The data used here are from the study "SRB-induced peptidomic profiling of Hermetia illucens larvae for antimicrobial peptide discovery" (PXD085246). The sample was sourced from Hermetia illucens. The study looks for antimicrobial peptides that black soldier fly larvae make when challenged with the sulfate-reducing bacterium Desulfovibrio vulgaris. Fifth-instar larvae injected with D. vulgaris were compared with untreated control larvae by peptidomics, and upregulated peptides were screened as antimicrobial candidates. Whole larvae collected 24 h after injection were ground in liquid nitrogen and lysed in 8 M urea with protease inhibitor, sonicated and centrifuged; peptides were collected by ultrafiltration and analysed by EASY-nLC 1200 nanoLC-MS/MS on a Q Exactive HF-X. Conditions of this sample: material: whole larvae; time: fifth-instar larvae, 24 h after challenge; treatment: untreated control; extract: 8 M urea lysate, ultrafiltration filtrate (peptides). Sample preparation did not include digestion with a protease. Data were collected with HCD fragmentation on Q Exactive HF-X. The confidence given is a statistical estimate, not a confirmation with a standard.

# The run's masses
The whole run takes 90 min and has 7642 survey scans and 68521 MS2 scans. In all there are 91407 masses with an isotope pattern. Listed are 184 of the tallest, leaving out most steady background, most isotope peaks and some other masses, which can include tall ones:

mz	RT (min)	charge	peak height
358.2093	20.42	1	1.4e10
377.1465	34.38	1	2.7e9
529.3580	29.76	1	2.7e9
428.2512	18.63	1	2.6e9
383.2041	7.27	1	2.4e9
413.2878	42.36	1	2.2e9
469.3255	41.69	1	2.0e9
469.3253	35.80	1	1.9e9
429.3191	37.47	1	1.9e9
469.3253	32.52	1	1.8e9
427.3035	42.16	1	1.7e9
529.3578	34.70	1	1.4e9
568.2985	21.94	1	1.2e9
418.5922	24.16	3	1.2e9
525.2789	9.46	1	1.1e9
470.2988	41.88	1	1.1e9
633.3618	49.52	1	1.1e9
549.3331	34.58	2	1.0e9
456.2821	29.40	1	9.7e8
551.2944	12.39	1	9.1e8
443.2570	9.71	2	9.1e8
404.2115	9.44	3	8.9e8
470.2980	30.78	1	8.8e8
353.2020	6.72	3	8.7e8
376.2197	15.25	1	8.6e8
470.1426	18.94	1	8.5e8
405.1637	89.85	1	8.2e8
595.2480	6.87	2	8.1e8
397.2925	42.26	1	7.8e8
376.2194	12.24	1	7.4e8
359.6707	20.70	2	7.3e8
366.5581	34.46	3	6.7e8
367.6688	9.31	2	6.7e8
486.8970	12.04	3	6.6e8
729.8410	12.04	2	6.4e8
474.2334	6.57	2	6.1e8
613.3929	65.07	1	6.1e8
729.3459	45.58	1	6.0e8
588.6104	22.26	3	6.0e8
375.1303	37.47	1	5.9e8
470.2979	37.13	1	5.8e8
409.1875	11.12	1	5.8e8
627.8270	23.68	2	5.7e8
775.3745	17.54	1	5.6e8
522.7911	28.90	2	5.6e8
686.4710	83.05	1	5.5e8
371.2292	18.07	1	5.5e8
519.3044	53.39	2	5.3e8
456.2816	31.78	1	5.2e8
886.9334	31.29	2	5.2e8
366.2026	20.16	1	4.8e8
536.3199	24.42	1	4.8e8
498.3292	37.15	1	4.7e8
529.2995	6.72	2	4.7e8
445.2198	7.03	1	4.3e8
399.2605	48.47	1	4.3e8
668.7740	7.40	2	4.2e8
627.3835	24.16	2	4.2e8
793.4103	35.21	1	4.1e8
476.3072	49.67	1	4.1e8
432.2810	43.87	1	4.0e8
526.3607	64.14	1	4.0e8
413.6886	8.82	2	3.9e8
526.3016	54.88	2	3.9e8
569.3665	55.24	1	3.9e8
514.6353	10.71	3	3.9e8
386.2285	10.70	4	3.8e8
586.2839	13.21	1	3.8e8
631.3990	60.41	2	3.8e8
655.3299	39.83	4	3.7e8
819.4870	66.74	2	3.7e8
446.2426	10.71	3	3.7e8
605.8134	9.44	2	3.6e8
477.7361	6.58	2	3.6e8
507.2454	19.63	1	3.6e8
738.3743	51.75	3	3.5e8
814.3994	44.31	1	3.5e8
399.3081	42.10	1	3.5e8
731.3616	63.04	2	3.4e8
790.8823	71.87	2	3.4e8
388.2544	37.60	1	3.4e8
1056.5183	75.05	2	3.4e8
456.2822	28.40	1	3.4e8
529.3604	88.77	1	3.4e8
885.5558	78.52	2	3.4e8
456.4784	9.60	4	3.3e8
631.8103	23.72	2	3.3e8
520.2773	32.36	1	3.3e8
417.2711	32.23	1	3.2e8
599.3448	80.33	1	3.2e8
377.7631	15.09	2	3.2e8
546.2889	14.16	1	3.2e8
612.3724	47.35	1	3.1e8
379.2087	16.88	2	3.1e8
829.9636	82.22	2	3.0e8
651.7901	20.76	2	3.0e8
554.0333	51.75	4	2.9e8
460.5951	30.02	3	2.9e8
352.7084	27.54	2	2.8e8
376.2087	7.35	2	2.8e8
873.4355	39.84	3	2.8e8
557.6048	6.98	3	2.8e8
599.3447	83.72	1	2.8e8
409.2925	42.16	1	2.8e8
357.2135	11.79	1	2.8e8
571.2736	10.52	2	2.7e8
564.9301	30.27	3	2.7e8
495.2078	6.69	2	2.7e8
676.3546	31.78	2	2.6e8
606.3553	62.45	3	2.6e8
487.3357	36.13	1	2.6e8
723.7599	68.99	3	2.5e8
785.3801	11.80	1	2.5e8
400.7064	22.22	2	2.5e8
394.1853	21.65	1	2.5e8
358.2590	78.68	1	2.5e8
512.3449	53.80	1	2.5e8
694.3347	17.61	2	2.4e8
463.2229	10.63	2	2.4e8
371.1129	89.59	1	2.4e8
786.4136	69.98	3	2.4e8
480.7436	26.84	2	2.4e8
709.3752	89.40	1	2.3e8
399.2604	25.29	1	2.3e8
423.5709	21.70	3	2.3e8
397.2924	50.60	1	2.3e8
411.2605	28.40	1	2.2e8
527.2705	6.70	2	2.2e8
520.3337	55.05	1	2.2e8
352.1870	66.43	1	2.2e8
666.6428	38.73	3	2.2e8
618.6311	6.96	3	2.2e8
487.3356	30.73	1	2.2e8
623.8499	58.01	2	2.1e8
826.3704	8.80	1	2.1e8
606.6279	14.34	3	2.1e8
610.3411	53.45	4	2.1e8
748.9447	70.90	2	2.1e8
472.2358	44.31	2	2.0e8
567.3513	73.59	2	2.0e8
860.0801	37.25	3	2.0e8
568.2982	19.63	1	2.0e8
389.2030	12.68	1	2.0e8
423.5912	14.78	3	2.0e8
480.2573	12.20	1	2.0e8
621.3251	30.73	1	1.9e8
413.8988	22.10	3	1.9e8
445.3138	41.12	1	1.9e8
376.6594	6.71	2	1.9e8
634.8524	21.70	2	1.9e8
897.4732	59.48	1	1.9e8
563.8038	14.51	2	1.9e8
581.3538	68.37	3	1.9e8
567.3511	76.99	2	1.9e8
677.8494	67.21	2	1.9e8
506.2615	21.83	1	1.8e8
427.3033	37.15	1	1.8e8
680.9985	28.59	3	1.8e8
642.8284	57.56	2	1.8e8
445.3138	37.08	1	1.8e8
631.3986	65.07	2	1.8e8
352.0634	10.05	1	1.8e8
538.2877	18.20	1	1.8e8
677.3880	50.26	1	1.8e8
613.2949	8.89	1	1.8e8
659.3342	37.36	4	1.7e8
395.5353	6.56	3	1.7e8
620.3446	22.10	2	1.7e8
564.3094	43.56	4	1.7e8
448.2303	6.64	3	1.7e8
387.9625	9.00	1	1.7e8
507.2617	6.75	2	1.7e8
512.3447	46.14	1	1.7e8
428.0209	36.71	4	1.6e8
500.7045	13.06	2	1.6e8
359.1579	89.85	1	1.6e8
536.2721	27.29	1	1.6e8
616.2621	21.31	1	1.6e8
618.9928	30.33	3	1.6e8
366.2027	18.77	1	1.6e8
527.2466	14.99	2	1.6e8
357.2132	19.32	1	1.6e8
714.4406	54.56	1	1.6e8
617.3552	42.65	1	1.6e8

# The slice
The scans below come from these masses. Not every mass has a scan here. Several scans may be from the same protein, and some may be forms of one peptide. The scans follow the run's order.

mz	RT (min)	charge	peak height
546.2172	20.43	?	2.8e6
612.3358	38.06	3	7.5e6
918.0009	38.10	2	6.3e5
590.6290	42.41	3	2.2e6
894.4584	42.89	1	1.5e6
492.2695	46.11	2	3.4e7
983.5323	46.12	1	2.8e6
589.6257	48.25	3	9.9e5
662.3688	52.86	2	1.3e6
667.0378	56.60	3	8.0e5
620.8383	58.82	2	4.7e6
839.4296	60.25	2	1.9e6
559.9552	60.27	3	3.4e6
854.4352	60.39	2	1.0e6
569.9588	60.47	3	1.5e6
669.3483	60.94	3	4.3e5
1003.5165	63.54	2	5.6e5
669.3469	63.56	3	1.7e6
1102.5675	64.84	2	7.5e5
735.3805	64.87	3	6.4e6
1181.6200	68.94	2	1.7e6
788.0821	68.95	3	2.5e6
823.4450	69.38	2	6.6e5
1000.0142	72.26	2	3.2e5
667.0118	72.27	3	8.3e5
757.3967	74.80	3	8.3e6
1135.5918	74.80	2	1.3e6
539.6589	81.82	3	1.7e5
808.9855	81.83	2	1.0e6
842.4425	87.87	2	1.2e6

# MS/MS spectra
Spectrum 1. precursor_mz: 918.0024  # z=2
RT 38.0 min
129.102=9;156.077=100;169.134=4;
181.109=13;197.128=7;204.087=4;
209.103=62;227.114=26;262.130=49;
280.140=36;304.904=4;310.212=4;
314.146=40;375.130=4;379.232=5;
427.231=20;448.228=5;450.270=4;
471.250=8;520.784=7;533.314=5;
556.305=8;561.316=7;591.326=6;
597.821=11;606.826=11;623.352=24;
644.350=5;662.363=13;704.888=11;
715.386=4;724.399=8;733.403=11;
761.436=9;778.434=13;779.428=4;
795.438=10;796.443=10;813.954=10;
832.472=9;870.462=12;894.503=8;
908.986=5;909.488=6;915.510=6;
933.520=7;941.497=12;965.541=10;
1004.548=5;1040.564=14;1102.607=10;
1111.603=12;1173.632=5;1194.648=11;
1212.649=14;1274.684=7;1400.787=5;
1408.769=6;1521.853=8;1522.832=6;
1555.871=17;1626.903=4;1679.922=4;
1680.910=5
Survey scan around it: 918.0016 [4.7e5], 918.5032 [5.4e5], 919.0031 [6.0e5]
First choice: HAAPALTAHAVATPVISAH, probability 99%
Annotated peaks:
y(1): 156.08
b(2): 209.10
b(3)-18: 262.13
y(3): 314.15
b(3): 280.14
y(2): 227.11
y(6): 623.35
y(4): 427.23
y(16): 1555.87
b(13): 1212.65
b(11): 1040.56
b(7): 662.36
a(2): 181.11
y(16)^2: 778.43
b(12): 1111.60
b(10): 941.50
b(9): 870.46
b(8): 733.40
b(13)-18: 1194.65
b(13)-18^2: 597.82
b(13)^2: 606.83
b(15)^2: 704.89
y(17)^2: 813.95
y(10): 965.54
y(8) 13C: 796.44
y(11): 1102.61
y(8): 795.44
b(16)^2: 761.44
b(12)^2: 556.31
y(7): 724.40
b(10)^2: 471.25
y(9): 894.50
b(16): 1521.85
b(6): 561.32
int PV: 197.13
y(13): 1274.68
b(11)^2: 520.78
precursor-17^2: 909.49
b(15): 1408.77
int PALTAH: 591.33
b(5): 448.23
y(12): 1173.63
precursor-18^2: 908.99
b(7)-18: 644.35
int PV-28: 169.13
b(18): 1679.92
b(8)-18: 715.39
int PVI: 310.21
y(17): 1626.90

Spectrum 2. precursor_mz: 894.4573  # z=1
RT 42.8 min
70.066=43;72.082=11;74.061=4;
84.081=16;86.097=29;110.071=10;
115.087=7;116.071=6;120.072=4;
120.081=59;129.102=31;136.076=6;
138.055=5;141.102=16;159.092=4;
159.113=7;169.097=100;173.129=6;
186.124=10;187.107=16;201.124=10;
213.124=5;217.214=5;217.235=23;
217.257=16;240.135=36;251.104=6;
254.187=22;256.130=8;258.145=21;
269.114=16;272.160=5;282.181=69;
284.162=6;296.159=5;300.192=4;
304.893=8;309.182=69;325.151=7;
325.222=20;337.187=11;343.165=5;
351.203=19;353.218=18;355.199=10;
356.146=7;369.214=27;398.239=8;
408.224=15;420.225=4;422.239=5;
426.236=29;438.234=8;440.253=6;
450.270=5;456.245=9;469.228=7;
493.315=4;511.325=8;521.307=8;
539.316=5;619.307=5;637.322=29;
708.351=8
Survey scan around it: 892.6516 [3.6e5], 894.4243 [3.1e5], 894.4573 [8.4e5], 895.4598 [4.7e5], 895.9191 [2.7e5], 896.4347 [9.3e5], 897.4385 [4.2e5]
First choice: SVAPAISSY, probability 99%
Annotated peaks:
int PAI: 282.18
P immonium: 70.07
int APA: 240.14
y(6): 637.32
b(5): 426.24
L/I immonium: 86.10
int PAIS: 369.21
b(3): 258.15
int APAI: 353.22
b(2): 187.11
y(2): 269.11
b(5)-18: 408.22
b(4)-18: 337.19
V immonium: 72.08
b(4): 355.20
int PAISS: 456.25
a(5): 398.24
y(7): 708.35
b(6)-18: 521.31
a(6): 511.33
y(3): 356.15
y(4): 469.23
a(2): 159.11
y(2)-18: 251.10
Y immonium: 136.08
int AIS: 272.16
y(6)-18: 619.31
b(6): 539.32

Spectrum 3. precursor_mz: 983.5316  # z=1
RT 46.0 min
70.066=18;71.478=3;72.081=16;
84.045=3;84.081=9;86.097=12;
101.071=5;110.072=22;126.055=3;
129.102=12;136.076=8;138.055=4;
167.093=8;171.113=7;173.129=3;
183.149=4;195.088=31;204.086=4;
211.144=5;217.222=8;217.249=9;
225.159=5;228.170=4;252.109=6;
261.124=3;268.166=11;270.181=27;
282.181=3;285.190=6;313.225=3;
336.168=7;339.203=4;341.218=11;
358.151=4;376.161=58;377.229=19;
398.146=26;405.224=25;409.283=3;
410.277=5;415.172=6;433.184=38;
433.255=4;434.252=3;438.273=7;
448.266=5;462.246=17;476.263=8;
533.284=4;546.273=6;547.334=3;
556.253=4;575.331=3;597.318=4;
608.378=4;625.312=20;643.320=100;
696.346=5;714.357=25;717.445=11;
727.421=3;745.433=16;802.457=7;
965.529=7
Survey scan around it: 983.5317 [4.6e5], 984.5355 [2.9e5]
First choice: GLVAPLGHGY, probability 99%
Annotated peaks:
y(6): 643.32
y(3): 376.16
y(4): 433.18
int GH: 195.09
b(3): 270.18
int PLGH: 405.22
y(7): 714.36
H immonium: 110.07
P immonium: 70.07
int PLGHG: 462.25
V immonium: 72.08
b(8): 745.43
L/I immonium: 86.10
b(4): 341.22
a(8): 717.45
int VAP: 268.17
Y immonium: 136.08
int GH-28: 167.09
b(2): 171.11
b(9): 802.46
b(5): 438.27
y(4)-18: 415.17
int GHG: 252.11
int PL: 211.14
a(5): 410.28
int APLG: 339.20
int PL-28: 183.15
y(3)-18: 358.15
b(7): 608.38
b(8)-18: 727.42
int APL: 282.18
a(4): 313.23

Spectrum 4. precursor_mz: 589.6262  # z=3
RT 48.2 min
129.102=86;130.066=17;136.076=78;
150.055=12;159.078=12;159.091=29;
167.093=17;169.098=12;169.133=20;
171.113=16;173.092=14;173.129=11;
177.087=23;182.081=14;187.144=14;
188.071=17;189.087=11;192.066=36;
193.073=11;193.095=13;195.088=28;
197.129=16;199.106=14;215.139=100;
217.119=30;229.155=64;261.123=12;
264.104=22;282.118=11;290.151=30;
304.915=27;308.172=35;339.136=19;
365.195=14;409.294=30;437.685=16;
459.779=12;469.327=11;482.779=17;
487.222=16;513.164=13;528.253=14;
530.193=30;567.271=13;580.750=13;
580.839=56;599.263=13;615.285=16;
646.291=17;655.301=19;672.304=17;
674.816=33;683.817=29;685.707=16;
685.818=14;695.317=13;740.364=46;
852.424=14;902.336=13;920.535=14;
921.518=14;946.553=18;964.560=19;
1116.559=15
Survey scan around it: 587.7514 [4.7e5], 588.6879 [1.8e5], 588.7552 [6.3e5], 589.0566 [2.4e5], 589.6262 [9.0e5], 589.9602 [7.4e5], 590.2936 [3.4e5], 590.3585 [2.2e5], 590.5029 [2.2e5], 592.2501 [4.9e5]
First choice: LGHGYSGLGWGHSGLATP, probability 99%
Annotated peaks:
Y immonium: 136.08
b(15)^2: 740.36
b(3): 308.17
b(14)-18^2: 674.82
y(2): 217.12
b(14)^2: 683.82
W immonium: 159.09
b(13)^2: 655.30
b(13)-18^2: 646.29
b(7): 672.30
b(6): 615.29
b(2): 171.11
b(4): 365.20
b(5): 528.25
y(2)-18: 199.11
int GHS: 282.12

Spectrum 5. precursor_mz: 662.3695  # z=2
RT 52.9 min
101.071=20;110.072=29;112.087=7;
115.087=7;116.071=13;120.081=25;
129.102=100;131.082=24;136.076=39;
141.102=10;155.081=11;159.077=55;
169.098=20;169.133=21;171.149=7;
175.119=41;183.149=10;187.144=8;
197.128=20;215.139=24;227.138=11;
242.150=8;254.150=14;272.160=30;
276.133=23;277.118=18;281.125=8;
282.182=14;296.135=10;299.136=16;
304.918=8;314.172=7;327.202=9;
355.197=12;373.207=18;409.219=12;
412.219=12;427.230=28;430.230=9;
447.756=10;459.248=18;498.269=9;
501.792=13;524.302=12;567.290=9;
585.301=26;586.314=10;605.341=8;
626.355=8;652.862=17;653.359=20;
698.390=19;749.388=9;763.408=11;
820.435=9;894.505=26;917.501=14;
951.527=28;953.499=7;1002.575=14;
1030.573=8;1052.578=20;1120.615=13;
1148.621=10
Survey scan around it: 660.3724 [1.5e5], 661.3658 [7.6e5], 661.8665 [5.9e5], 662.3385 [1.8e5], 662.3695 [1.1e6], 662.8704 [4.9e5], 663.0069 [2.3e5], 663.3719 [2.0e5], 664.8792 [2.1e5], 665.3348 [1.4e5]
First choice: SALTGPVISAHSAL, probability 99%
Annotated peaks:
b(2): 159.08
b(3): 272.16
H immonium: 110.07
y(10): 951.53
y(4): 427.23
y(9): 894.51
y(6): 585.30
a(2): 131.08
precursor-18^2: 653.36
y(11): 1052.58
y(7): 698.39
b(4): 373.21
b(3)-18: 254.15
y(4)-18: 409.22
b(4)-18: 355.20
b(5)-18: 412.22
int SAH: 296.14
y(9)^2: 447.76
y(5): 498.27
y(6)-18: 567.29
b(5): 430.23
b(7): 626.36
int PVISAH: 605.34

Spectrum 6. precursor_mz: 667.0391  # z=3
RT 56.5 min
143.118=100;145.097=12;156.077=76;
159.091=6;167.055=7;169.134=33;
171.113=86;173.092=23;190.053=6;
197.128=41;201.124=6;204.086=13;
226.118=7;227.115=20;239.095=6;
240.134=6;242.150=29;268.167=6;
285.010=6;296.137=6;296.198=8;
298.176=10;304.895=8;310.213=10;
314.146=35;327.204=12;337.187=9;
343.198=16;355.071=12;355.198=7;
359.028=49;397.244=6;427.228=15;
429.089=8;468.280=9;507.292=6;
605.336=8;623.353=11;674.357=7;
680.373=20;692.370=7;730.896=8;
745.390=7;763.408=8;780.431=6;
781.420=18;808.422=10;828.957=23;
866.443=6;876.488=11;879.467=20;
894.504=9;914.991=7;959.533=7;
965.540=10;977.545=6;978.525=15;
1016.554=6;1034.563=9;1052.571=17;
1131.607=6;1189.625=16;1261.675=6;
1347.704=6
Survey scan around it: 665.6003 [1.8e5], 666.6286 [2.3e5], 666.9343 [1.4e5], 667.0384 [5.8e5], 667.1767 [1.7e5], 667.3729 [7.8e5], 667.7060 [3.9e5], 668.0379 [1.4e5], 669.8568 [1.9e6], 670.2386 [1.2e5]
First choice: AVATPVISAHSALTGPVISAH, probability 99%
Annotated peaks:
a(2): 143.12
b(2): 171.11
y(1): 156.08
int PV: 197.13
y(3): 314.15
int PV-28: 169.13
b(3): 242.15
y(17)^2: 828.96
int AT: 173.09
y(7): 680.37
y(2): 227.12
y(8): 781.42
y(11): 1052.57
b(4): 343.20
y(12): 1189.63
y(4): 427.23
int AT-28: 145.10
y(9)-18: 876.49
y(6): 623.35
int PVI: 310.21
int TPV: 298.18
y(10): 965.54
b(11): 1034.56
int PVISA: 468.28
y(9): 894.50
y(15)^2: 730.90
y(8)-18: 763.41
y(6)-18: 605.34
int TGPV: 355.20
y(14)^2: 674.36
y(19)^2: 914.99
y(14): 1347.70
int PVIS: 397.24
y(3)-18: 296.14
y(16)^2: 780.43
b(11)-18: 1016.55
int IS: 201.12

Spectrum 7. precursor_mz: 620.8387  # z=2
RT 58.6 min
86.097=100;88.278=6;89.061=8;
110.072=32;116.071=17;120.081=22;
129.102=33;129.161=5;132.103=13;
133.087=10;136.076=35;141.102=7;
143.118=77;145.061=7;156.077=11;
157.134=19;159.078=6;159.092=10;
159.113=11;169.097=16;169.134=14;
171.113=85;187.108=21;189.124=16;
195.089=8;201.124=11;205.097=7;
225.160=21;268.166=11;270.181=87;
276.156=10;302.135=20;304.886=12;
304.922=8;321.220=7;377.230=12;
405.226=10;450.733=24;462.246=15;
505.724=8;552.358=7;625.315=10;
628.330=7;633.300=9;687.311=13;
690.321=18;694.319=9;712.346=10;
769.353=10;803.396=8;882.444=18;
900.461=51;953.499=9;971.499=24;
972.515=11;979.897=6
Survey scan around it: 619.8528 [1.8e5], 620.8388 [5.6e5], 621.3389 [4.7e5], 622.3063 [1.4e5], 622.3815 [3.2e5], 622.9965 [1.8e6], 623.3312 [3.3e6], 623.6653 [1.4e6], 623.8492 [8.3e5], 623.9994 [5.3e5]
Against scan 3, this peptide measures about 257.14 Da heavier. The peaks in common include scan 3's b(2) and b(3). Shifted by that mass: that scan's y(3) to 633.30 (y(6) here), y(4) to 690.32 (y(7) here), y(6) to 900.46 (y(9) here), y(7) to 971.50 (y(10) here).
First choice: GLVAPLGHGYSGL, probability 99%
Annotated peaks:
L/I immonium: 86.10
b(3): 270.18
b(2): 171.11
a(2): 143.12
y(9): 900.46
Y immonium: 136.08
H immonium: 110.07
y(9)^2: 450.73
y(10): 971.50
y(7): 690.32
y(9)-18: 882.44
y(2): 189.12
int AP: 169.10
int PLGHG: 462.25
y(1): 132.10
int VAP: 268.17
int PLGHGY: 625.32
int PLGH: 405.23
y(3): 276.16
y(6): 633.30
int GH: 195.09
y(8): 803.40
int AP-28: 141.10
int SG: 145.06

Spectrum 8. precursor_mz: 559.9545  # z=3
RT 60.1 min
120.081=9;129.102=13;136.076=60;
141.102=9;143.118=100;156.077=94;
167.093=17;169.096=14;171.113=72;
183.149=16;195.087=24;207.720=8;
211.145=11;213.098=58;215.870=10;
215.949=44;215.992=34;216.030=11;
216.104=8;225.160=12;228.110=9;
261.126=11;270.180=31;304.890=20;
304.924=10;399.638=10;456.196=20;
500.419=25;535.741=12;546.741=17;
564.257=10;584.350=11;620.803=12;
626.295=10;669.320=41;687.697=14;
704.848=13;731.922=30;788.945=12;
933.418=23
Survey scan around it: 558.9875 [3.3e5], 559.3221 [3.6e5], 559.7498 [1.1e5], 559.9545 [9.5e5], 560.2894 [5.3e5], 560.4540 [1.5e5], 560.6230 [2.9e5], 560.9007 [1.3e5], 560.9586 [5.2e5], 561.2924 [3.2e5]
Compared with scan 7, the neutral mass is about 437.18 Da heavier. The peaks in common include that scan's b(2) and b(3). Moved by the same mass, divided by the ion's charge: scan 7's y(2) to 626.30 (y(6) here), y(9)^2 to 669.32 (y(13)^2 here).
First choice: GLVAPLGHGYSGLGWGH, probability 99%
Annotated peaks:
a(2): 143.12
y(1): 156.08
b(2): 171.11
Y immonium: 136.08
y(2): 213.10
y(13)^2: 669.32
b(3): 270.18
y(2)-18: 195.09
y(9): 933.42
y(4): 456.20
int PL-28: 183.15
int AP: 169.10
y(14)^2: 704.85
y(10)^2: 535.74
y(12)^2: 620.80
int PL: 211.15
y(11)^2: 564.26
y(6): 626.30
int AP-28: 141.10

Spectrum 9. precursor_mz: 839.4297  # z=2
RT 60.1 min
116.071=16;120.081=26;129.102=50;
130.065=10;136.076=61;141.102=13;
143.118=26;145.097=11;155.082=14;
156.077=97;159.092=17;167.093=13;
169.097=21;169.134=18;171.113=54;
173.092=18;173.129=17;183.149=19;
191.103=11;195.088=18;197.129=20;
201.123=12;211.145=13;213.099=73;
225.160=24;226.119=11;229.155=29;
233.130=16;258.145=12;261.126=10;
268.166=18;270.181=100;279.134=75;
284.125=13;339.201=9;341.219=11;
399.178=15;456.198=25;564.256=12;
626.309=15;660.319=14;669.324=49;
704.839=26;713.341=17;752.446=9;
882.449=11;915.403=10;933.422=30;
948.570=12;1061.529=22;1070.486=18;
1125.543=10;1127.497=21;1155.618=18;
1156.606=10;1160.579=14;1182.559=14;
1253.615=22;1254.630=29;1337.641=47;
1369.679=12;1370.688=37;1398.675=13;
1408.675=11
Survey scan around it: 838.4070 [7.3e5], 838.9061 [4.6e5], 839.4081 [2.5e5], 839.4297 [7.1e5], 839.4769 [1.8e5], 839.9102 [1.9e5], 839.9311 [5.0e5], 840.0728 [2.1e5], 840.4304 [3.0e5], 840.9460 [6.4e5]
Same neutral mass as scan 8, in a different charge state and at about the same time. The peaks in common include scan 8's y(1), y(2), y(4), y(6), y(9), y(11)^2, y(13)^2 and y(14)^2.
First choice: GLVAPLGHGYSGLGWGH, probability 99%
Annotated peaks:
b(3): 270.18
y(1): 156.08
y(2): 213.10
Y immonium: 136.08
b(2): 171.11
y(13)^2: 669.32
y(13): 1337.64
y(9): 933.42
a(2): 143.12
y(14)^2: 704.84
y(4): 456.20
y(11): 1127.50
int AP: 169.10
int PL-28: 183.15
y(2)-18: 195.09
int VAP: 268.17
y(10): 1070.49
W immonium: 159.09
y(7): 713.34
y(6): 626.31
y(3): 399.18
y(13)-18^2: 660.32
int AP-28: 141.10
int PL: 211.15
y(11)^2: 564.26
int SGL: 258.15
y(14): 1408.68
b(4): 341.22
y(9)-18: 915.40
int APLG: 339.20

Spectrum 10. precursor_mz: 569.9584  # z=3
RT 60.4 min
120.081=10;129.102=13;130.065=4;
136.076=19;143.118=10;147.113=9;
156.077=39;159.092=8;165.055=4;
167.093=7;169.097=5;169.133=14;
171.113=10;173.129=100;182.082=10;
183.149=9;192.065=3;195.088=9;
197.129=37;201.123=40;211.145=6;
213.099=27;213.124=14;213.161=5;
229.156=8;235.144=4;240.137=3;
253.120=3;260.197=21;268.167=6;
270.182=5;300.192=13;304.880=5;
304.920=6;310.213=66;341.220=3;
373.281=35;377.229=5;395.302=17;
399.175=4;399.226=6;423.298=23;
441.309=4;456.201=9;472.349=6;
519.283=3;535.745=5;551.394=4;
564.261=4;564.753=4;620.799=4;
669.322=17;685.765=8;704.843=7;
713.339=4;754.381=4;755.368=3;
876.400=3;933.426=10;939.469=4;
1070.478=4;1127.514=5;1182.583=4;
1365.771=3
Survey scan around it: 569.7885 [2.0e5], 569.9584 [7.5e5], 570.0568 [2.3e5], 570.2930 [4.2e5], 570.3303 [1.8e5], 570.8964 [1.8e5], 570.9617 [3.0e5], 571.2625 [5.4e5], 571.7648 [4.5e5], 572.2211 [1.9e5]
First choice: SLVAPLGHGYSGLGWGH, probability 99%
Annotated peaks:
a(2): 173.13
b(2): 201.12
y(1): 156.08
y(2): 213.10
Y immonium: 136.08
y(13)^2: 669.32
b(3): 300.19
y(9): 933.43
int VA: 171.11
int VA-28: 143.12
int PL-28: 183.15
y(4): 456.20
y(2)-18: 195.09
W immonium: 159.09
y(14)^2: 704.84
int VAP: 268.17
int PL: 211.15
y(11): 1127.51
int LV: 213.16
y(10)^2: 535.75
int AP: 169.10
y(10): 1070.48
y(12)^2: 620.80
y(15)^2: 754.38
y(7): 713.34
y(11)^2: 564.26
y(3): 399.18
y(8): 876.40

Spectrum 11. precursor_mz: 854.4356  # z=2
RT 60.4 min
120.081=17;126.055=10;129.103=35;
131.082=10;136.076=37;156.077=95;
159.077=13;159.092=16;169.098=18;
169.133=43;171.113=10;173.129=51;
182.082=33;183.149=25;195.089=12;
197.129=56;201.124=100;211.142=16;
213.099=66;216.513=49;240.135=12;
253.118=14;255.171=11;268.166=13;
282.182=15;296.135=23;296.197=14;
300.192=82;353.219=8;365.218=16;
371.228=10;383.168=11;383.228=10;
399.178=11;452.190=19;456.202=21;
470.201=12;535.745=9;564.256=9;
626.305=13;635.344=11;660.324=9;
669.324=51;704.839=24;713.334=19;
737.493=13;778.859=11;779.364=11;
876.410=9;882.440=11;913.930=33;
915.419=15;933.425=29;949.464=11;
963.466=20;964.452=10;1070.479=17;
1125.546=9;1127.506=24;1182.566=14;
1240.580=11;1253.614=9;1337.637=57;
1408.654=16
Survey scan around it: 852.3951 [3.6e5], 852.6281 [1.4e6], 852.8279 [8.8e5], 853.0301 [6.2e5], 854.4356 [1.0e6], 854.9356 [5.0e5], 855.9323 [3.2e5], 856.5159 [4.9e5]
Same neutral mass as scan 10, in a different charge state and at about the same time. Shared peaks include scan 10's y(8), y(9), y(10), y(10)^2, y(11), y(11)^2, y(13)^2 and y(14)^2.
First choice: SLVAPLGHGYSGLGWGH, probability 99%
Annotated peaks:
b(2): 201.12
y(1): 156.08
b(3): 300.19
y(2): 213.10
y(13): 1337.64
a(2): 173.13
y(13)^2: 669.32
Y immonium: 136.08
y(9): 933.43
int PL-28: 183.15
y(14)^2: 704.84
y(11): 1127.51
y(4): 456.20
y(7): 713.33
int AP: 169.10
y(10): 1070.48
W immonium: 159.09
int PL: 211.14
b(3)-18: 282.18
y(9)-18: 915.42
int VAP: 268.17
y(6): 626.31
y(2)-18: 195.09
y(3): 399.18
y(12): 1240.58
int VA: 171.11
b(4): 371.23
y(10)^2: 535.75
y(11)^2: 564.26
y(13)-18^2: 660.32
y(8): 876.41
b(4)-18: 353.22

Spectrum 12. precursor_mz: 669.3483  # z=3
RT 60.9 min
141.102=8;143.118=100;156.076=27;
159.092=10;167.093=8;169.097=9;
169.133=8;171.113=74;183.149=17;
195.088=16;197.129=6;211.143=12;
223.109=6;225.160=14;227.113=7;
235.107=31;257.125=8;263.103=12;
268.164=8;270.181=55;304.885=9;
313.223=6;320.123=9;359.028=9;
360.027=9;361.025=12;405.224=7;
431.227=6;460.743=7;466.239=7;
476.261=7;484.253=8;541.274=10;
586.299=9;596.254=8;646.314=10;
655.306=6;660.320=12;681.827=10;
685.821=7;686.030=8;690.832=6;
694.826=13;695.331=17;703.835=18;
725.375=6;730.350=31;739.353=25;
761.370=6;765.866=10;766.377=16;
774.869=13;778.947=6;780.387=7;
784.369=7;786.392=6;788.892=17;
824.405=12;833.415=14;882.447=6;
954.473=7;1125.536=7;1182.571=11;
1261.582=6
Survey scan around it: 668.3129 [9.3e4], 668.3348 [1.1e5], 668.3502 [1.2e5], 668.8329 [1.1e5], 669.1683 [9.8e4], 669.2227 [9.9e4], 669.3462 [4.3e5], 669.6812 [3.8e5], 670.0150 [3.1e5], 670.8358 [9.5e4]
Against scan 9, the neutral mass is about 328.18 Da heavier. The peaks in common include scan 9's b(2) and b(3). Shifted by that mass: scan 9's y(1) to 484.25 (y(5) here), y(2) to 541.27 (y(6) here), y(4) to 784.37 (y(8) here), y(6) to 954.47 (y(10) here), y(9) to 1261.58 (y(13) here).
First choice: GLVAPLGHGYSGLGWGHSGLA, probability 90%
Annotated peaks:
a(2): 143.12
b(2): 171.11
b(3): 270.18
y(8)-18: 766.38
y(17)^2: 833.42
y(17)-18^2: 824.41
y(6): 541.27
W immonium: 159.09
int VAP: 268.16
y(5): 484.25
y(8): 784.37
y(10): 954.47
int PLGH: 405.22
y(5)-18: 466.24
y(14)-18^2: 690.83
y(13): 1261.58

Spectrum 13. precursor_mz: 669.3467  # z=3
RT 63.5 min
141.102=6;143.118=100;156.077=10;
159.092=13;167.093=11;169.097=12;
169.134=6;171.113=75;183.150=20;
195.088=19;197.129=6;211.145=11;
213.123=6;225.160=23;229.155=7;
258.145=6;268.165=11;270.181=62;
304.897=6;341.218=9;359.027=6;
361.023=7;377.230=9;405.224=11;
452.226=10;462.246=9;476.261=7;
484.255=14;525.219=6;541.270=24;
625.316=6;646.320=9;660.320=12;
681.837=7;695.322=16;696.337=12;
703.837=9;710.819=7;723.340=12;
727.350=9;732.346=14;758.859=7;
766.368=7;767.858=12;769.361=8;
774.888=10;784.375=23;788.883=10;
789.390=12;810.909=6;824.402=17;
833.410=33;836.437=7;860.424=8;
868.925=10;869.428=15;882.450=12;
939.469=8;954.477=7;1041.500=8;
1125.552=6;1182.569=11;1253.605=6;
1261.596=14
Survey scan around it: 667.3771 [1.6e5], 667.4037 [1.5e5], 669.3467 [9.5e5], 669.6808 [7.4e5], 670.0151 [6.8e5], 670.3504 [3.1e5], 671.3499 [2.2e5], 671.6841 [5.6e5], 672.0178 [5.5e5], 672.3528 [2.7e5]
The same precursor as scan 12, but 3 min later. Recurring here: that scan's b(2), b(3), y(5), y(6), y(8), y(10), y(13) and y(17)^2.
First choice: GLVAPLGHGYSGLGWGHSGLA, probability 99%
Annotated peaks:
a(2): 143.12
b(2): 171.11
b(3): 270.18
y(17)^2: 833.41
y(6): 541.27
y(8): 784.38
int PL-28: 183.15
int GH: 195.09
y(17)-18^2: 824.40
y(18)^2 13C: 869.43
y(5): 484.26
y(13): 1261.60
W immonium: 159.09
int AP: 169.10
int VAP: 268.17
int GH-28: 167.09
int PLGH: 405.22
int PL: 211.15
y(18)^2: 868.93
y(7): 727.35
b(4): 341.22
int PLGHG: 462.25
y(11): 1041.50
y(8)-18: 766.37
y(10): 954.48
int AP-28: 141.10
int SGL: 258.15

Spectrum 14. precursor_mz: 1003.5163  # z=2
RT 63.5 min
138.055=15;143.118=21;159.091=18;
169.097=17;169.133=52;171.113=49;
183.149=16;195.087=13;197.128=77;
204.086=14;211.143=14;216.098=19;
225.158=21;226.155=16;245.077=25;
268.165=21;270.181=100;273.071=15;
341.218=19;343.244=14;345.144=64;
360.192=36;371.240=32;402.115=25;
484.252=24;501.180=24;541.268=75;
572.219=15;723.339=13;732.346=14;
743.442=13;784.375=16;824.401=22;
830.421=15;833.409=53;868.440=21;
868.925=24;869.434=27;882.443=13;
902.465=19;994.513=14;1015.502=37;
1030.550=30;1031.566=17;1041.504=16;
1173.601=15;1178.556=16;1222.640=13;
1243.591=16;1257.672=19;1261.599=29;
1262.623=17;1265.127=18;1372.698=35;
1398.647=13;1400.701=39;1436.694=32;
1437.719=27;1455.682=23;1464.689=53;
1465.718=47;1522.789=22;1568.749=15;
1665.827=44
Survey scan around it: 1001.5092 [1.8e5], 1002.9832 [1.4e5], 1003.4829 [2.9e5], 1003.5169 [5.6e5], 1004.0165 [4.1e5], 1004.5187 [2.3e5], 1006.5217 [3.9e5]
Same neutral mass as scan 13, in a different charge state and at about the same time. Recurring here: scan 13's b(4), y(5), y(6), y(8), y(11), y(13), y(17)^2 and y(18)^2.
First choice: GLVAPLGHGYSGLGWGHSGLA, probability 99%
Annotated peaks:
b(3): 270.18
y(6): 541.27
y(17)^2: 833.41
b(2): 171.11
y(17): 1665.83
y(13): 1261.60
y(18)^2 13C: 869.43
y(5): 484.25
y(18)^2: 868.93
y(15): 1455.68
b(16): 1522.79
y(17)-18^2: 824.40
int VAP: 268.17
a(2): 143.12
b(4): 341.22
b(19)^2: 902.47
W immonium: 159.09
y(11): 1041.50
y(13)-18: 1243.59
y(8): 784.38
b(17)^2: 830.42
y(16): 1568.75
precursor-18^2: 994.51
y(14): 1398.65
b(13): 1222.64

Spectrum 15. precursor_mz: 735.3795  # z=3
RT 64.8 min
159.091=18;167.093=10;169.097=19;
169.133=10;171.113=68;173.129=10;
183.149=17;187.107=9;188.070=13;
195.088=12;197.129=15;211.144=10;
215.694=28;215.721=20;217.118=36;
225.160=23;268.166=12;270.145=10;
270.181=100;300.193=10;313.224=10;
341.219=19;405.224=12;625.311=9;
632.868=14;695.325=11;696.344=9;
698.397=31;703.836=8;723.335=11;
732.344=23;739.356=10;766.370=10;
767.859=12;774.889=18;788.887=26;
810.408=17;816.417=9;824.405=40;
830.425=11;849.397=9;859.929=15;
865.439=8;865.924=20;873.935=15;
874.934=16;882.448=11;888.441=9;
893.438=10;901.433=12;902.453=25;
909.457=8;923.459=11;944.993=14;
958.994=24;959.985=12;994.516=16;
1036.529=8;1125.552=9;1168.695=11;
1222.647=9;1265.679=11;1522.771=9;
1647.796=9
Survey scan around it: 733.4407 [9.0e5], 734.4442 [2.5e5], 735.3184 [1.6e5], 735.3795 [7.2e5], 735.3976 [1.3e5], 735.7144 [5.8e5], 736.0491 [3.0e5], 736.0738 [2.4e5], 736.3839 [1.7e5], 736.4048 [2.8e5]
Compared with scan 13, this peptide measures about 198.10 Da heavier. Recurring here: that scan's b(2), b(3) and b(4).
First choice: GLVAPLGHGYSGLGWGHSGLATP, probability 90%
Annotated peaks:
b(3): 270.18
b(2): 171.11
y(2): 217.12
b(19)^2: 902.45
b(20)^2: 958.99
b(4): 341.22
W immonium: 159.09
y(18)-18^2: 874.93
b(21)^2: 994.52
b(18)^2: 873.94
int VAP: 268.17
int PLGH: 405.22
b(17)^2: 830.43
y(19)-18^2: 923.46
y(3)-18: 270.15
a(4): 313.22
b(19)-18^2: 893.44
b(13): 1222.65
b(16): 1522.77
int PLGHGY: 625.31

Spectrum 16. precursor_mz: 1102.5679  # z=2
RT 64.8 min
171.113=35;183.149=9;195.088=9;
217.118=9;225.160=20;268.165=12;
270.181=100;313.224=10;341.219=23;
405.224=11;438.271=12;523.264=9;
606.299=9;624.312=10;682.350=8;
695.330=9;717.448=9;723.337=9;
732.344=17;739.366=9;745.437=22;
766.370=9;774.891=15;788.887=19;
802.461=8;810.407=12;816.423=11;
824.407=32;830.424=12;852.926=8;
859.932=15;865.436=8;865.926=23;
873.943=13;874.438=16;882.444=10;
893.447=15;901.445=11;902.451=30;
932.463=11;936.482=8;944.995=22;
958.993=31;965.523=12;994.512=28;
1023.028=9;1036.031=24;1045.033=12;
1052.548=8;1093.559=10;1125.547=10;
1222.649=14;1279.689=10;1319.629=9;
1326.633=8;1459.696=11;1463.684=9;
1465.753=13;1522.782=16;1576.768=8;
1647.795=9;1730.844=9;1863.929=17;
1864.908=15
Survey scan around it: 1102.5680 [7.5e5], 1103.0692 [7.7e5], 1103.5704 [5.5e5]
The same neutral mass as scan 15, in a different charge state and at about the same time. The peaks in common include scan 15's b(13), b(16), b(17)^2, b(18)^2, b(19)^2, b(20)^2, b(21)^2 and y(2).
First choice: GLVAPLGHGYSGLGWGHSGLATP, probability 99%
Annotated peaks:
b(3): 270.18
b(2): 171.11
b(20)^2: 958.99
b(19)^2: 902.45
b(21)^2: 994.51
b(22)-18^2: 1036.03
b(4): 341.22
b(8): 745.44
y(19): 1863.93
b(16): 1522.78
b(18)^2 13C: 874.44
b(19)-18^2: 893.45
b(13): 1222.65
b(15): 1465.75
b(18)^2: 873.94
int VAP: 268.17
b(10): 965.52
b(17)^2: 830.42
b(5): 438.27
b(22)^2: 1045.03
y(19)^2: 932.46
int PLGH: 405.22
y(15): 1459.70
a(4): 313.22
b(14): 1279.69
precursor-18^2: 1093.56
y(8): 739.37
int GH: 195.09
y(2): 217.12
y(7): 682.35
b(11): 1052.55
b(9): 802.46

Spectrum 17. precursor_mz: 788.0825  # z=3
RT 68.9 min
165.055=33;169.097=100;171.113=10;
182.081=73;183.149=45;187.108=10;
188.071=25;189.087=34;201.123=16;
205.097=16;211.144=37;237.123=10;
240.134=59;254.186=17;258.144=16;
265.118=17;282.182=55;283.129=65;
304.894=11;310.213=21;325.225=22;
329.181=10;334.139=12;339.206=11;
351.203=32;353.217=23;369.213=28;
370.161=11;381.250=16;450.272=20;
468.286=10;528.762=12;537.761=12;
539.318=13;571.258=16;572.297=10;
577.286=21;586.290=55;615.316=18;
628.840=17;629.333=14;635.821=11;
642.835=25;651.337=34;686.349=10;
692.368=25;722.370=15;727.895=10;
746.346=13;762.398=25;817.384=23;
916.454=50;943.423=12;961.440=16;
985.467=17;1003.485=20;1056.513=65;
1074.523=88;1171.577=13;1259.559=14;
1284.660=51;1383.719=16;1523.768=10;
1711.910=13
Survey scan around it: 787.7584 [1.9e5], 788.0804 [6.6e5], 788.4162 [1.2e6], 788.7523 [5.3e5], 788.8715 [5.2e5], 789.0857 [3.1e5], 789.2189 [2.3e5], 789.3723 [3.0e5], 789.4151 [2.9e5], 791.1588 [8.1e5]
First choice: ISSYSAHAVSAPIVASVAPAISTY, probability 99%
Annotated peaks:
int AP: 169.10
b(11): 1074.52
y(1): 182.08
b(11)-18: 1056.51
y(2): 283.13
int APA: 240.13
b(12)^2: 586.29
int API: 282.18
b(13): 1284.66
b(9): 916.45
int PI-28: 183.15
int PI: 211.14
y(6): 651.34
int ST: 189.09
int SAPI: 369.21
b(16)-18^2: 762.40
b(13)^2: 642.84
b(14)^2: 692.37
int APAI: 353.22
b(8): 817.38
b(12)-18^2: 577.29
int PIV: 310.21
b(10): 1003.49
y(2)-18: 265.12
b(10)-18: 985.47
int APIV: 381.25
b(2): 201.12
int AVS: 258.14
b(14): 1383.72
y(7): 722.37
b(18): 1711.91
b(12): 1171.58
b(7): 746.35
b(11)-18^2: 528.76
b(11)^2: 537.76
y(3): 370.16
int AV: 171.11
int VS: 187.11
int AVSA: 329.18

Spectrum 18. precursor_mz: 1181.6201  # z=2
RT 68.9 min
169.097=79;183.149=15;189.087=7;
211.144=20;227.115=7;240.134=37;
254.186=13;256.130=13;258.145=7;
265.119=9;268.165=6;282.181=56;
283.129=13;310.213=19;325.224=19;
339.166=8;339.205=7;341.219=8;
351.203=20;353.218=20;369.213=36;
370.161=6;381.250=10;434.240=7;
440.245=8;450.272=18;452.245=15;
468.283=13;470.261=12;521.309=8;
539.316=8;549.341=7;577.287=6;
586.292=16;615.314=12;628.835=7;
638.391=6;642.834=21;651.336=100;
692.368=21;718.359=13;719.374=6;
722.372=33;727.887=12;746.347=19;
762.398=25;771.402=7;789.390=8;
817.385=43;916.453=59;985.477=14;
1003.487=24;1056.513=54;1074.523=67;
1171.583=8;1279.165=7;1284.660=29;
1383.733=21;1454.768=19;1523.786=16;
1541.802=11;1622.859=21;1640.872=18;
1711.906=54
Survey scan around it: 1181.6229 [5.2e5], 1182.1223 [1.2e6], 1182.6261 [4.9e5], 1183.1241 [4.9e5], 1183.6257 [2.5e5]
The same neutral mass as scan 17, at another charge and at about the same time. Shared peaks include that scan's b(13)^2, b(14), b(14)^2, b(18), y(2), y(3), y(6) and y(7).
First choice: ISSYSAHAVSAPIVASVAPAISTY, probability 99%
Annotated peaks:
y(6): 651.34
int AP: 169.10
b(11): 1074.52
b(9): 916.45
int API: 282.18
b(11)-18: 1056.51
b(18): 1711.91
b(8): 817.39
int APA: 240.13
int SAPI: 369.21
y(7): 722.37
b(13): 1284.66
b(16)-18^2: 762.40
b(10): 1003.49
b(14): 1383.73
b(14)^2: 692.37
b(17)-18: 1622.86
b(13)^2: 642.83
int PI: 211.14
int APAI: 353.22
b(7): 746.35
b(15): 1454.77
int PIV: 310.21
b(17): 1640.87
b(16)-18: 1523.79
b(12)^2: 586.29
int PI-28: 183.15
b(10)-18: 985.48
int SAP: 256.13
int PIVAS: 468.28
y(2): 283.13
b(15)^2: 727.89
int PAIST: 470.26
b(16): 1541.80
int APIV: 381.25
y(2)-18: 265.12
a(8): 789.39
b(12): 1171.58
b(16)^2: 771.40
int ST: 189.09
int AVS: 258.15
int VAPA: 339.21
y(3): 370.16
int VAP: 268.17
b(12)-18^2: 577.29

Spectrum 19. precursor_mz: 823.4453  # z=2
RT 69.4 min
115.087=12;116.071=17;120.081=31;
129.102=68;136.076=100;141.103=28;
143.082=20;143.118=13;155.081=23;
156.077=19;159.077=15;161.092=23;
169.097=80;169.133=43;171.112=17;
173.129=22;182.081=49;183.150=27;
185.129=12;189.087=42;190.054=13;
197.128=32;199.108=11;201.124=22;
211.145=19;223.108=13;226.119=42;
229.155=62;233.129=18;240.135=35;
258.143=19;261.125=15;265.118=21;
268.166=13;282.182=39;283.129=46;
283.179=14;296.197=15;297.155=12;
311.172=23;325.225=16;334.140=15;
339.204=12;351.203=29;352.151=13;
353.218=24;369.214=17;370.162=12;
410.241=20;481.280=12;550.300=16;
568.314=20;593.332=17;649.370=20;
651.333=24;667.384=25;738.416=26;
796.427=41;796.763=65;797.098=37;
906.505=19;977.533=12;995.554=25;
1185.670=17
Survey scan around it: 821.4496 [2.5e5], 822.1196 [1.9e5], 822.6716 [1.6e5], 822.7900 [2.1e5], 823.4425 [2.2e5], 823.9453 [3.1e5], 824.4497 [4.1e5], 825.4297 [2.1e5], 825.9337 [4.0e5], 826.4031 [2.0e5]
First choice: SAVGGPVVASVAPAISTY, probability 99%
Annotated peaks:
Y immonium: 136.08
y(1): 182.08
y(2): 283.13
int PAI: 282.18
b(3)-18: 240.14
b(9): 738.42
b(8): 667.38
b(12): 995.55
y(6): 651.33
int GPVV: 353.22
int VGGP: 311.17
y(2)-18: 265.12
b(8)-18: 649.37
b(7): 568.31
b(3): 258.14
b(11)-18: 906.51
int PAIS: 369.21
b(7)-18: 550.30
int PVV: 296.20
b(2): 159.08
int VAP: 268.17
y(3)-18: 352.15
b(4)-18: 297.16
y(3): 370.16
int VAPA: 339.20
b(12)-18: 977.53

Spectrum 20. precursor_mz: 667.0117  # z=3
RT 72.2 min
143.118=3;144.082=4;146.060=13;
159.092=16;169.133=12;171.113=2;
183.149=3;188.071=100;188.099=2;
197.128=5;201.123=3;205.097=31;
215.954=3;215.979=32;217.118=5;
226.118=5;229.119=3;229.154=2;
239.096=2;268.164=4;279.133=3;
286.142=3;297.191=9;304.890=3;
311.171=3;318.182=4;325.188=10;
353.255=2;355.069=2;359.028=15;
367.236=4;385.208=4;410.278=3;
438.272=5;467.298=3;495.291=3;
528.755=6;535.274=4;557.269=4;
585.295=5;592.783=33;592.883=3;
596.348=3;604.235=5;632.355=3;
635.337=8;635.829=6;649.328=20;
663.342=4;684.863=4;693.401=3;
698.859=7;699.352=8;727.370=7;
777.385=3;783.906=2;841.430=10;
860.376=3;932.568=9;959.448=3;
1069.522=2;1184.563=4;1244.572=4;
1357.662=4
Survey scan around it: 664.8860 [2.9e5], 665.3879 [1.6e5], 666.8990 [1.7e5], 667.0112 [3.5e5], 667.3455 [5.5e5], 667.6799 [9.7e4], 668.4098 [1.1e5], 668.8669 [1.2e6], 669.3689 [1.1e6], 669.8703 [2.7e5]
First choice: AGPVIGHGWGHDLVGLDLW, probability 99%
Annotated peaks:
b(12)^2: 592.78
y(1): 205.10
b(13)^2: 649.33
W immonium: 159.09
b(4): 325.19
b(17)^2: 841.43
a(4): 297.19
b(15)^2: 727.37
b(14)^2: 698.86
b(3): 226.12
y(5)-18: 585.30
b(5): 438.27
int DLVG: 385.21
b(12): 1184.56
y(2): 318.18
int GPVI: 367.24
b(11)^2: 535.27
b(6): 495.29
a(6): 467.30
b(7): 632.36
int GLD: 286.14
a(5): 410.28
b(16)^2: 783.91
b(11): 1069.52

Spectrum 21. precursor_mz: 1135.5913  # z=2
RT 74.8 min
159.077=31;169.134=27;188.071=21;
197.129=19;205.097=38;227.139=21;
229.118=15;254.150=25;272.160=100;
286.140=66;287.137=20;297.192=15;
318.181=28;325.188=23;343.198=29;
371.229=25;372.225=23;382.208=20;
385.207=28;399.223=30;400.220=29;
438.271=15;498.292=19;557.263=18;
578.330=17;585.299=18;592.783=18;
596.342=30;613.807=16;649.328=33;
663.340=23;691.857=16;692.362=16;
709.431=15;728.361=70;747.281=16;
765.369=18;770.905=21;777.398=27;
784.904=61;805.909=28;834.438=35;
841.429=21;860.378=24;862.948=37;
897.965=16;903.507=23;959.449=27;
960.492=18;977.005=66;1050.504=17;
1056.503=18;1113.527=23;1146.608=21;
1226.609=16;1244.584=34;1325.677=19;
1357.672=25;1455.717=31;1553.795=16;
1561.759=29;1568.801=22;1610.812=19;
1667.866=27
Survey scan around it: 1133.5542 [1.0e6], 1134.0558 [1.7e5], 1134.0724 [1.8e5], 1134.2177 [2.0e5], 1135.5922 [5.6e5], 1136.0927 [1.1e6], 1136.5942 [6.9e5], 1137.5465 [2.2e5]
Relative to scan 20, the neutral mass is about 271.15 Da heavier. Recurring here: scan 20's y(1) and y(2). Moved by the same mass, divided by the ion's charge: that scan's b(4) to 596.34 (b(7) here), b(5) to 709.43 (b(8) here), b(7) to 903.51 (b(10) here), b(12) to 1455.72 (b(15) here), b(12)^2 to 728.36 (b(15)^2 here).
First choice: SALAGPVIGHGWGHDLVGLDLW, probability 99%
Annotated peaks:
b(3): 272.16
b(15)^2: 728.36
int GLD: 286.14
b(20)^2: 977.01
b(16)^2: 784.90
y(1): 205.10
b(18)^2: 862.95
b(17)^2: 834.44
b(2): 159.08
b(15): 1455.72
int GLDL: 399.22
b(7): 596.34
b(5): 400.22
b(4): 343.20
y(14): 1561.76
y(2): 318.18
int DLVG: 385.21
b(17): 1667.87
int PV-28: 169.13
b(3)-18: 254.15
b(4)-18: 325.19
a(5): 372.23
b(10): 903.51
b(16): 1568.80
b(12): 1146.61
b(5)-18: 382.21
int PV: 197.13
y(5)-18: 585.30
b(7)-18: 578.33
b(8): 709.43
int DL: 229.12

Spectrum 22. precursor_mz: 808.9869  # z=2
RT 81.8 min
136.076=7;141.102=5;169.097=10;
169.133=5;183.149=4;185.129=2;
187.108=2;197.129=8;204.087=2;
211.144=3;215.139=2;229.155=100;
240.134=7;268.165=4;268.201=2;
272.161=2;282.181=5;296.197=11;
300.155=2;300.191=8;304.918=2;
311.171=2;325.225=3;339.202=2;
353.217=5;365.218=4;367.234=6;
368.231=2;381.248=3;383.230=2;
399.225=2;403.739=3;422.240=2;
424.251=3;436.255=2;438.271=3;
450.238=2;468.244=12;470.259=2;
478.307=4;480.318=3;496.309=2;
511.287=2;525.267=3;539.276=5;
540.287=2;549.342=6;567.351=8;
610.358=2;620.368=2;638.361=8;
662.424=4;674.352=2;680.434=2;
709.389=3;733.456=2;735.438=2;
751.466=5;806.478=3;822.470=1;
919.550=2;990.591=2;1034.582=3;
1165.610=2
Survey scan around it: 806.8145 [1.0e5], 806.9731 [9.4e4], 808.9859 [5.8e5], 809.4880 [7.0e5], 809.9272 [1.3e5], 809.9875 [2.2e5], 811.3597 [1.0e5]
First choice: IAPVVSIAPAAIDVAPL, probability 99%
Annotated peaks:
y(2): 229.16
int PAAID: 468.24
int PVV: 296.20
int AP: 169.10
int PV: 197.13
y(3): 300.19
b(6): 567.35
int APA: 240.13
b(6)-18: 549.34
int APVV: 367.23
int PV-28: 169.13
b(3): 282.18
int IAPA: 353.22
b(8): 751.47
int AP-28: 141.10
int APV: 268.17
b(7)-18: 662.42
y(2)-18: 211.14
b(5): 480.32
b(4): 381.25
int PVVS: 383.23
b(2): 185.13
b(7): 680.43
int APAA: 311.17
b(8)-18: 733.46
int VS: 187.11
b(10): 919.55
int SIA: 272.16
int PVVSI: 496.31
b(11): 990.59
int AID: 300.16
int AIDV: 399.23

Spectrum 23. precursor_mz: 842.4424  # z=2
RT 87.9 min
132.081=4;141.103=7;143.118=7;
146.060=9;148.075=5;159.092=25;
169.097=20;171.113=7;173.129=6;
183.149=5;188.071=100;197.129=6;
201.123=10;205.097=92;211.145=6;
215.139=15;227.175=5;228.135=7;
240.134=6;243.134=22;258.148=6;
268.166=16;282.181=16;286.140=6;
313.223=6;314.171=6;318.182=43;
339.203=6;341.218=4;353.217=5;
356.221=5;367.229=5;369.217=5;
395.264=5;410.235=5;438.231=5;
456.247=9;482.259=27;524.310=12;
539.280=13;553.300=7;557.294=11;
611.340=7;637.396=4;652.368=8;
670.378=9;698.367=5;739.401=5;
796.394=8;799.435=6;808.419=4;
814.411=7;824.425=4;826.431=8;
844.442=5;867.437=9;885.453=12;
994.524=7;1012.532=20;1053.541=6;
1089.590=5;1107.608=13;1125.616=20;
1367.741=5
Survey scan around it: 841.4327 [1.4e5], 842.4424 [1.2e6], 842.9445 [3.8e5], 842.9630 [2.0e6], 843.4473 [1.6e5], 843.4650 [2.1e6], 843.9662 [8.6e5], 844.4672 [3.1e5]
First choice: SLGLDAWAAPAVVDLW, probability 99%
Annotated peaks:
y(1): 205.10
y(2): 318.18
int PAVVD: 482.26
W immonium: 159.09
int PAV: 268.17
b(6)-18: 539.28
b(9): 885.45
b(6): 557.29
b(2): 201.12
b(9)-18: 867.44
b(8)-18: 796.39
b(8): 814.41
a(2): 173.13
b(11): 1053.54
int VVD: 314.17
b(3): 258.15
y(7): 799.44
b(3)-18: 240.13
int APAV: 339.20
int GLD: 286.14
b(4)-18: 353.22

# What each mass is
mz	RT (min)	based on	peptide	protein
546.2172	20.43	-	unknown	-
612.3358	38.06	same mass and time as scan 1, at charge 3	HAAPALTAHAVATPVISAH	a variant or close relative of Cuticle protein 16.5 (A0A7R8YSQ4)
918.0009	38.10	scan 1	HAAPALTAHAVATPVISAH	a variant or close relative of Cuticle protein 16.5 (A0A7R8YSQ4)
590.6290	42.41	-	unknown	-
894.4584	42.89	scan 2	SVAPAISSY	Cuticle protein 16.5 (A0A7R8YSQ4)
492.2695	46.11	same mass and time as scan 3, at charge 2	GLVAPLGHGY	Cuticle protein 16.5 (A0A7R8YSQ4)
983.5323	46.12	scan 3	GLVAPLGHGY	Cuticle protein 16.5 (A0A7R8YSQ4)
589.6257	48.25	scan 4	LGHGYSGLGWGHSGLATP	Cuticle protein 16.5 (A0A7R8YSQ4)
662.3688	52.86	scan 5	SALTGPVISAHSAL	a variant or close relative of Cuticle protein 16.5 (A0A7R8YSQ4)
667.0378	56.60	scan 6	AVATPVISAHSALTGPVISAH	a variant or close relative of Cuticle protein 16.5 (A0A7R8YSQ4)
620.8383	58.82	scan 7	GLVAPLGHGYSGL	Cuticle protein 16.5 (A0A7R8YSQ4)
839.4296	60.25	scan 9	GLVAPLGHGYSGLGWGH	Cuticle protein 16.5 (A0A7R8YSQ4)
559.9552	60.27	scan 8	GLVAPLGHGYSGLGWGH	Cuticle protein 16.5 (A0A7R8YSQ4)
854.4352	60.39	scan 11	SLVAPLGHGYSGLGWGH	a variant or close relative of Cuticle protein 16.5 (A0A7R8YSQ4)
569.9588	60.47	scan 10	SLVAPLGHGYSGLGWGH	a variant or close relative of Cuticle protein 16.5 (A0A7R8YSQ4)
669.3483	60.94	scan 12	GLVAPLGHGYSGLGWGHSGLA	Cuticle protein 16.5 (A0A7R8YSQ4)
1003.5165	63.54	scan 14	GLVAPLGHGYSGLGWGHSGLA	Cuticle protein 16.5 (A0A7R8YSQ4)
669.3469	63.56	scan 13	GLVAPLGHGYSGLGWGHSGLA	Cuticle protein 16.5 (A0A7R8YSQ4)
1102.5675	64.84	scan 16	GLVAPLGHGYSGLGWGHSGLATP	Cuticle protein 16.5 (A0A7R8YSQ4)
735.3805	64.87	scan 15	GLVAPLGHGYSGLGWGHSGLATP	Cuticle protein 16.5 (A0A7R8YSQ4)
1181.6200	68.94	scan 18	ISSYSAHAVSAPIVASVAPAISTY	Cuticle protein 16.5 (A0A7R8YSQ4)
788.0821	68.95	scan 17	ISSYSAHAVSAPIVASVAPAISTY	Cuticle protein 16.5 (A0A7R8YSQ4)
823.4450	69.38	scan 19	SAVGGPVVASVAPAISTY	a variant or close relative of Cuticle protein 16.5 (A0A7R8YSQ4)
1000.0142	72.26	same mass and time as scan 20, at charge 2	AGPVIGHGWGHDLVGLDLW	a variant or close relative of Cuticle protein 16.5 (A0A7R8YSQ4)
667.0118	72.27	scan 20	AGPVIGHGWGHDLVGLDLW	a variant or close relative of Cuticle protein 16.5 (A0A7R8YSQ4)
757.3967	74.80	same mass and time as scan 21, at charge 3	SALAGPVIGHGWGHDLVGLDLW	a variant or close relative of Cuticle protein 16.5 (A0A7R8YSQ4)
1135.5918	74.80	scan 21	SALAGPVIGHGWGHDLVGLDLW	a variant or close relative of Cuticle protein 16.5 (A0A7R8YSQ4)
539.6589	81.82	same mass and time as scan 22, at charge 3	IAPVVSIAPAAIDVAPL	Uncharacterized protein (A0A7R8UIX3)
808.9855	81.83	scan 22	IAPVVSIAPAAIDVAPL	Uncharacterized protein (A0A7R8UIX3)
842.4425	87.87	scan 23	SLGLDAWAAPAVVDLW	Uncharacterized protein (A0A7R8UIX3)

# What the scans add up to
- Scans 1, 2, 3, 4, 5, 6, 7, 8, 9, 10, 11, 12, 13, 14, 15, 16, 17, 18, 19, 20 and 21: 15 peptides of Cuticle protein 16.5 (HERILL_LOCUS4015, A0A7R8YSQ4) or of its close relatives.
- Scans 22 and 23: 2 peptides of Uncharacterized protein (HERILL_LOCUS3993, A0A7R8UIX3). These scans cover residues 29-45 and 65-80 of its 86 residues.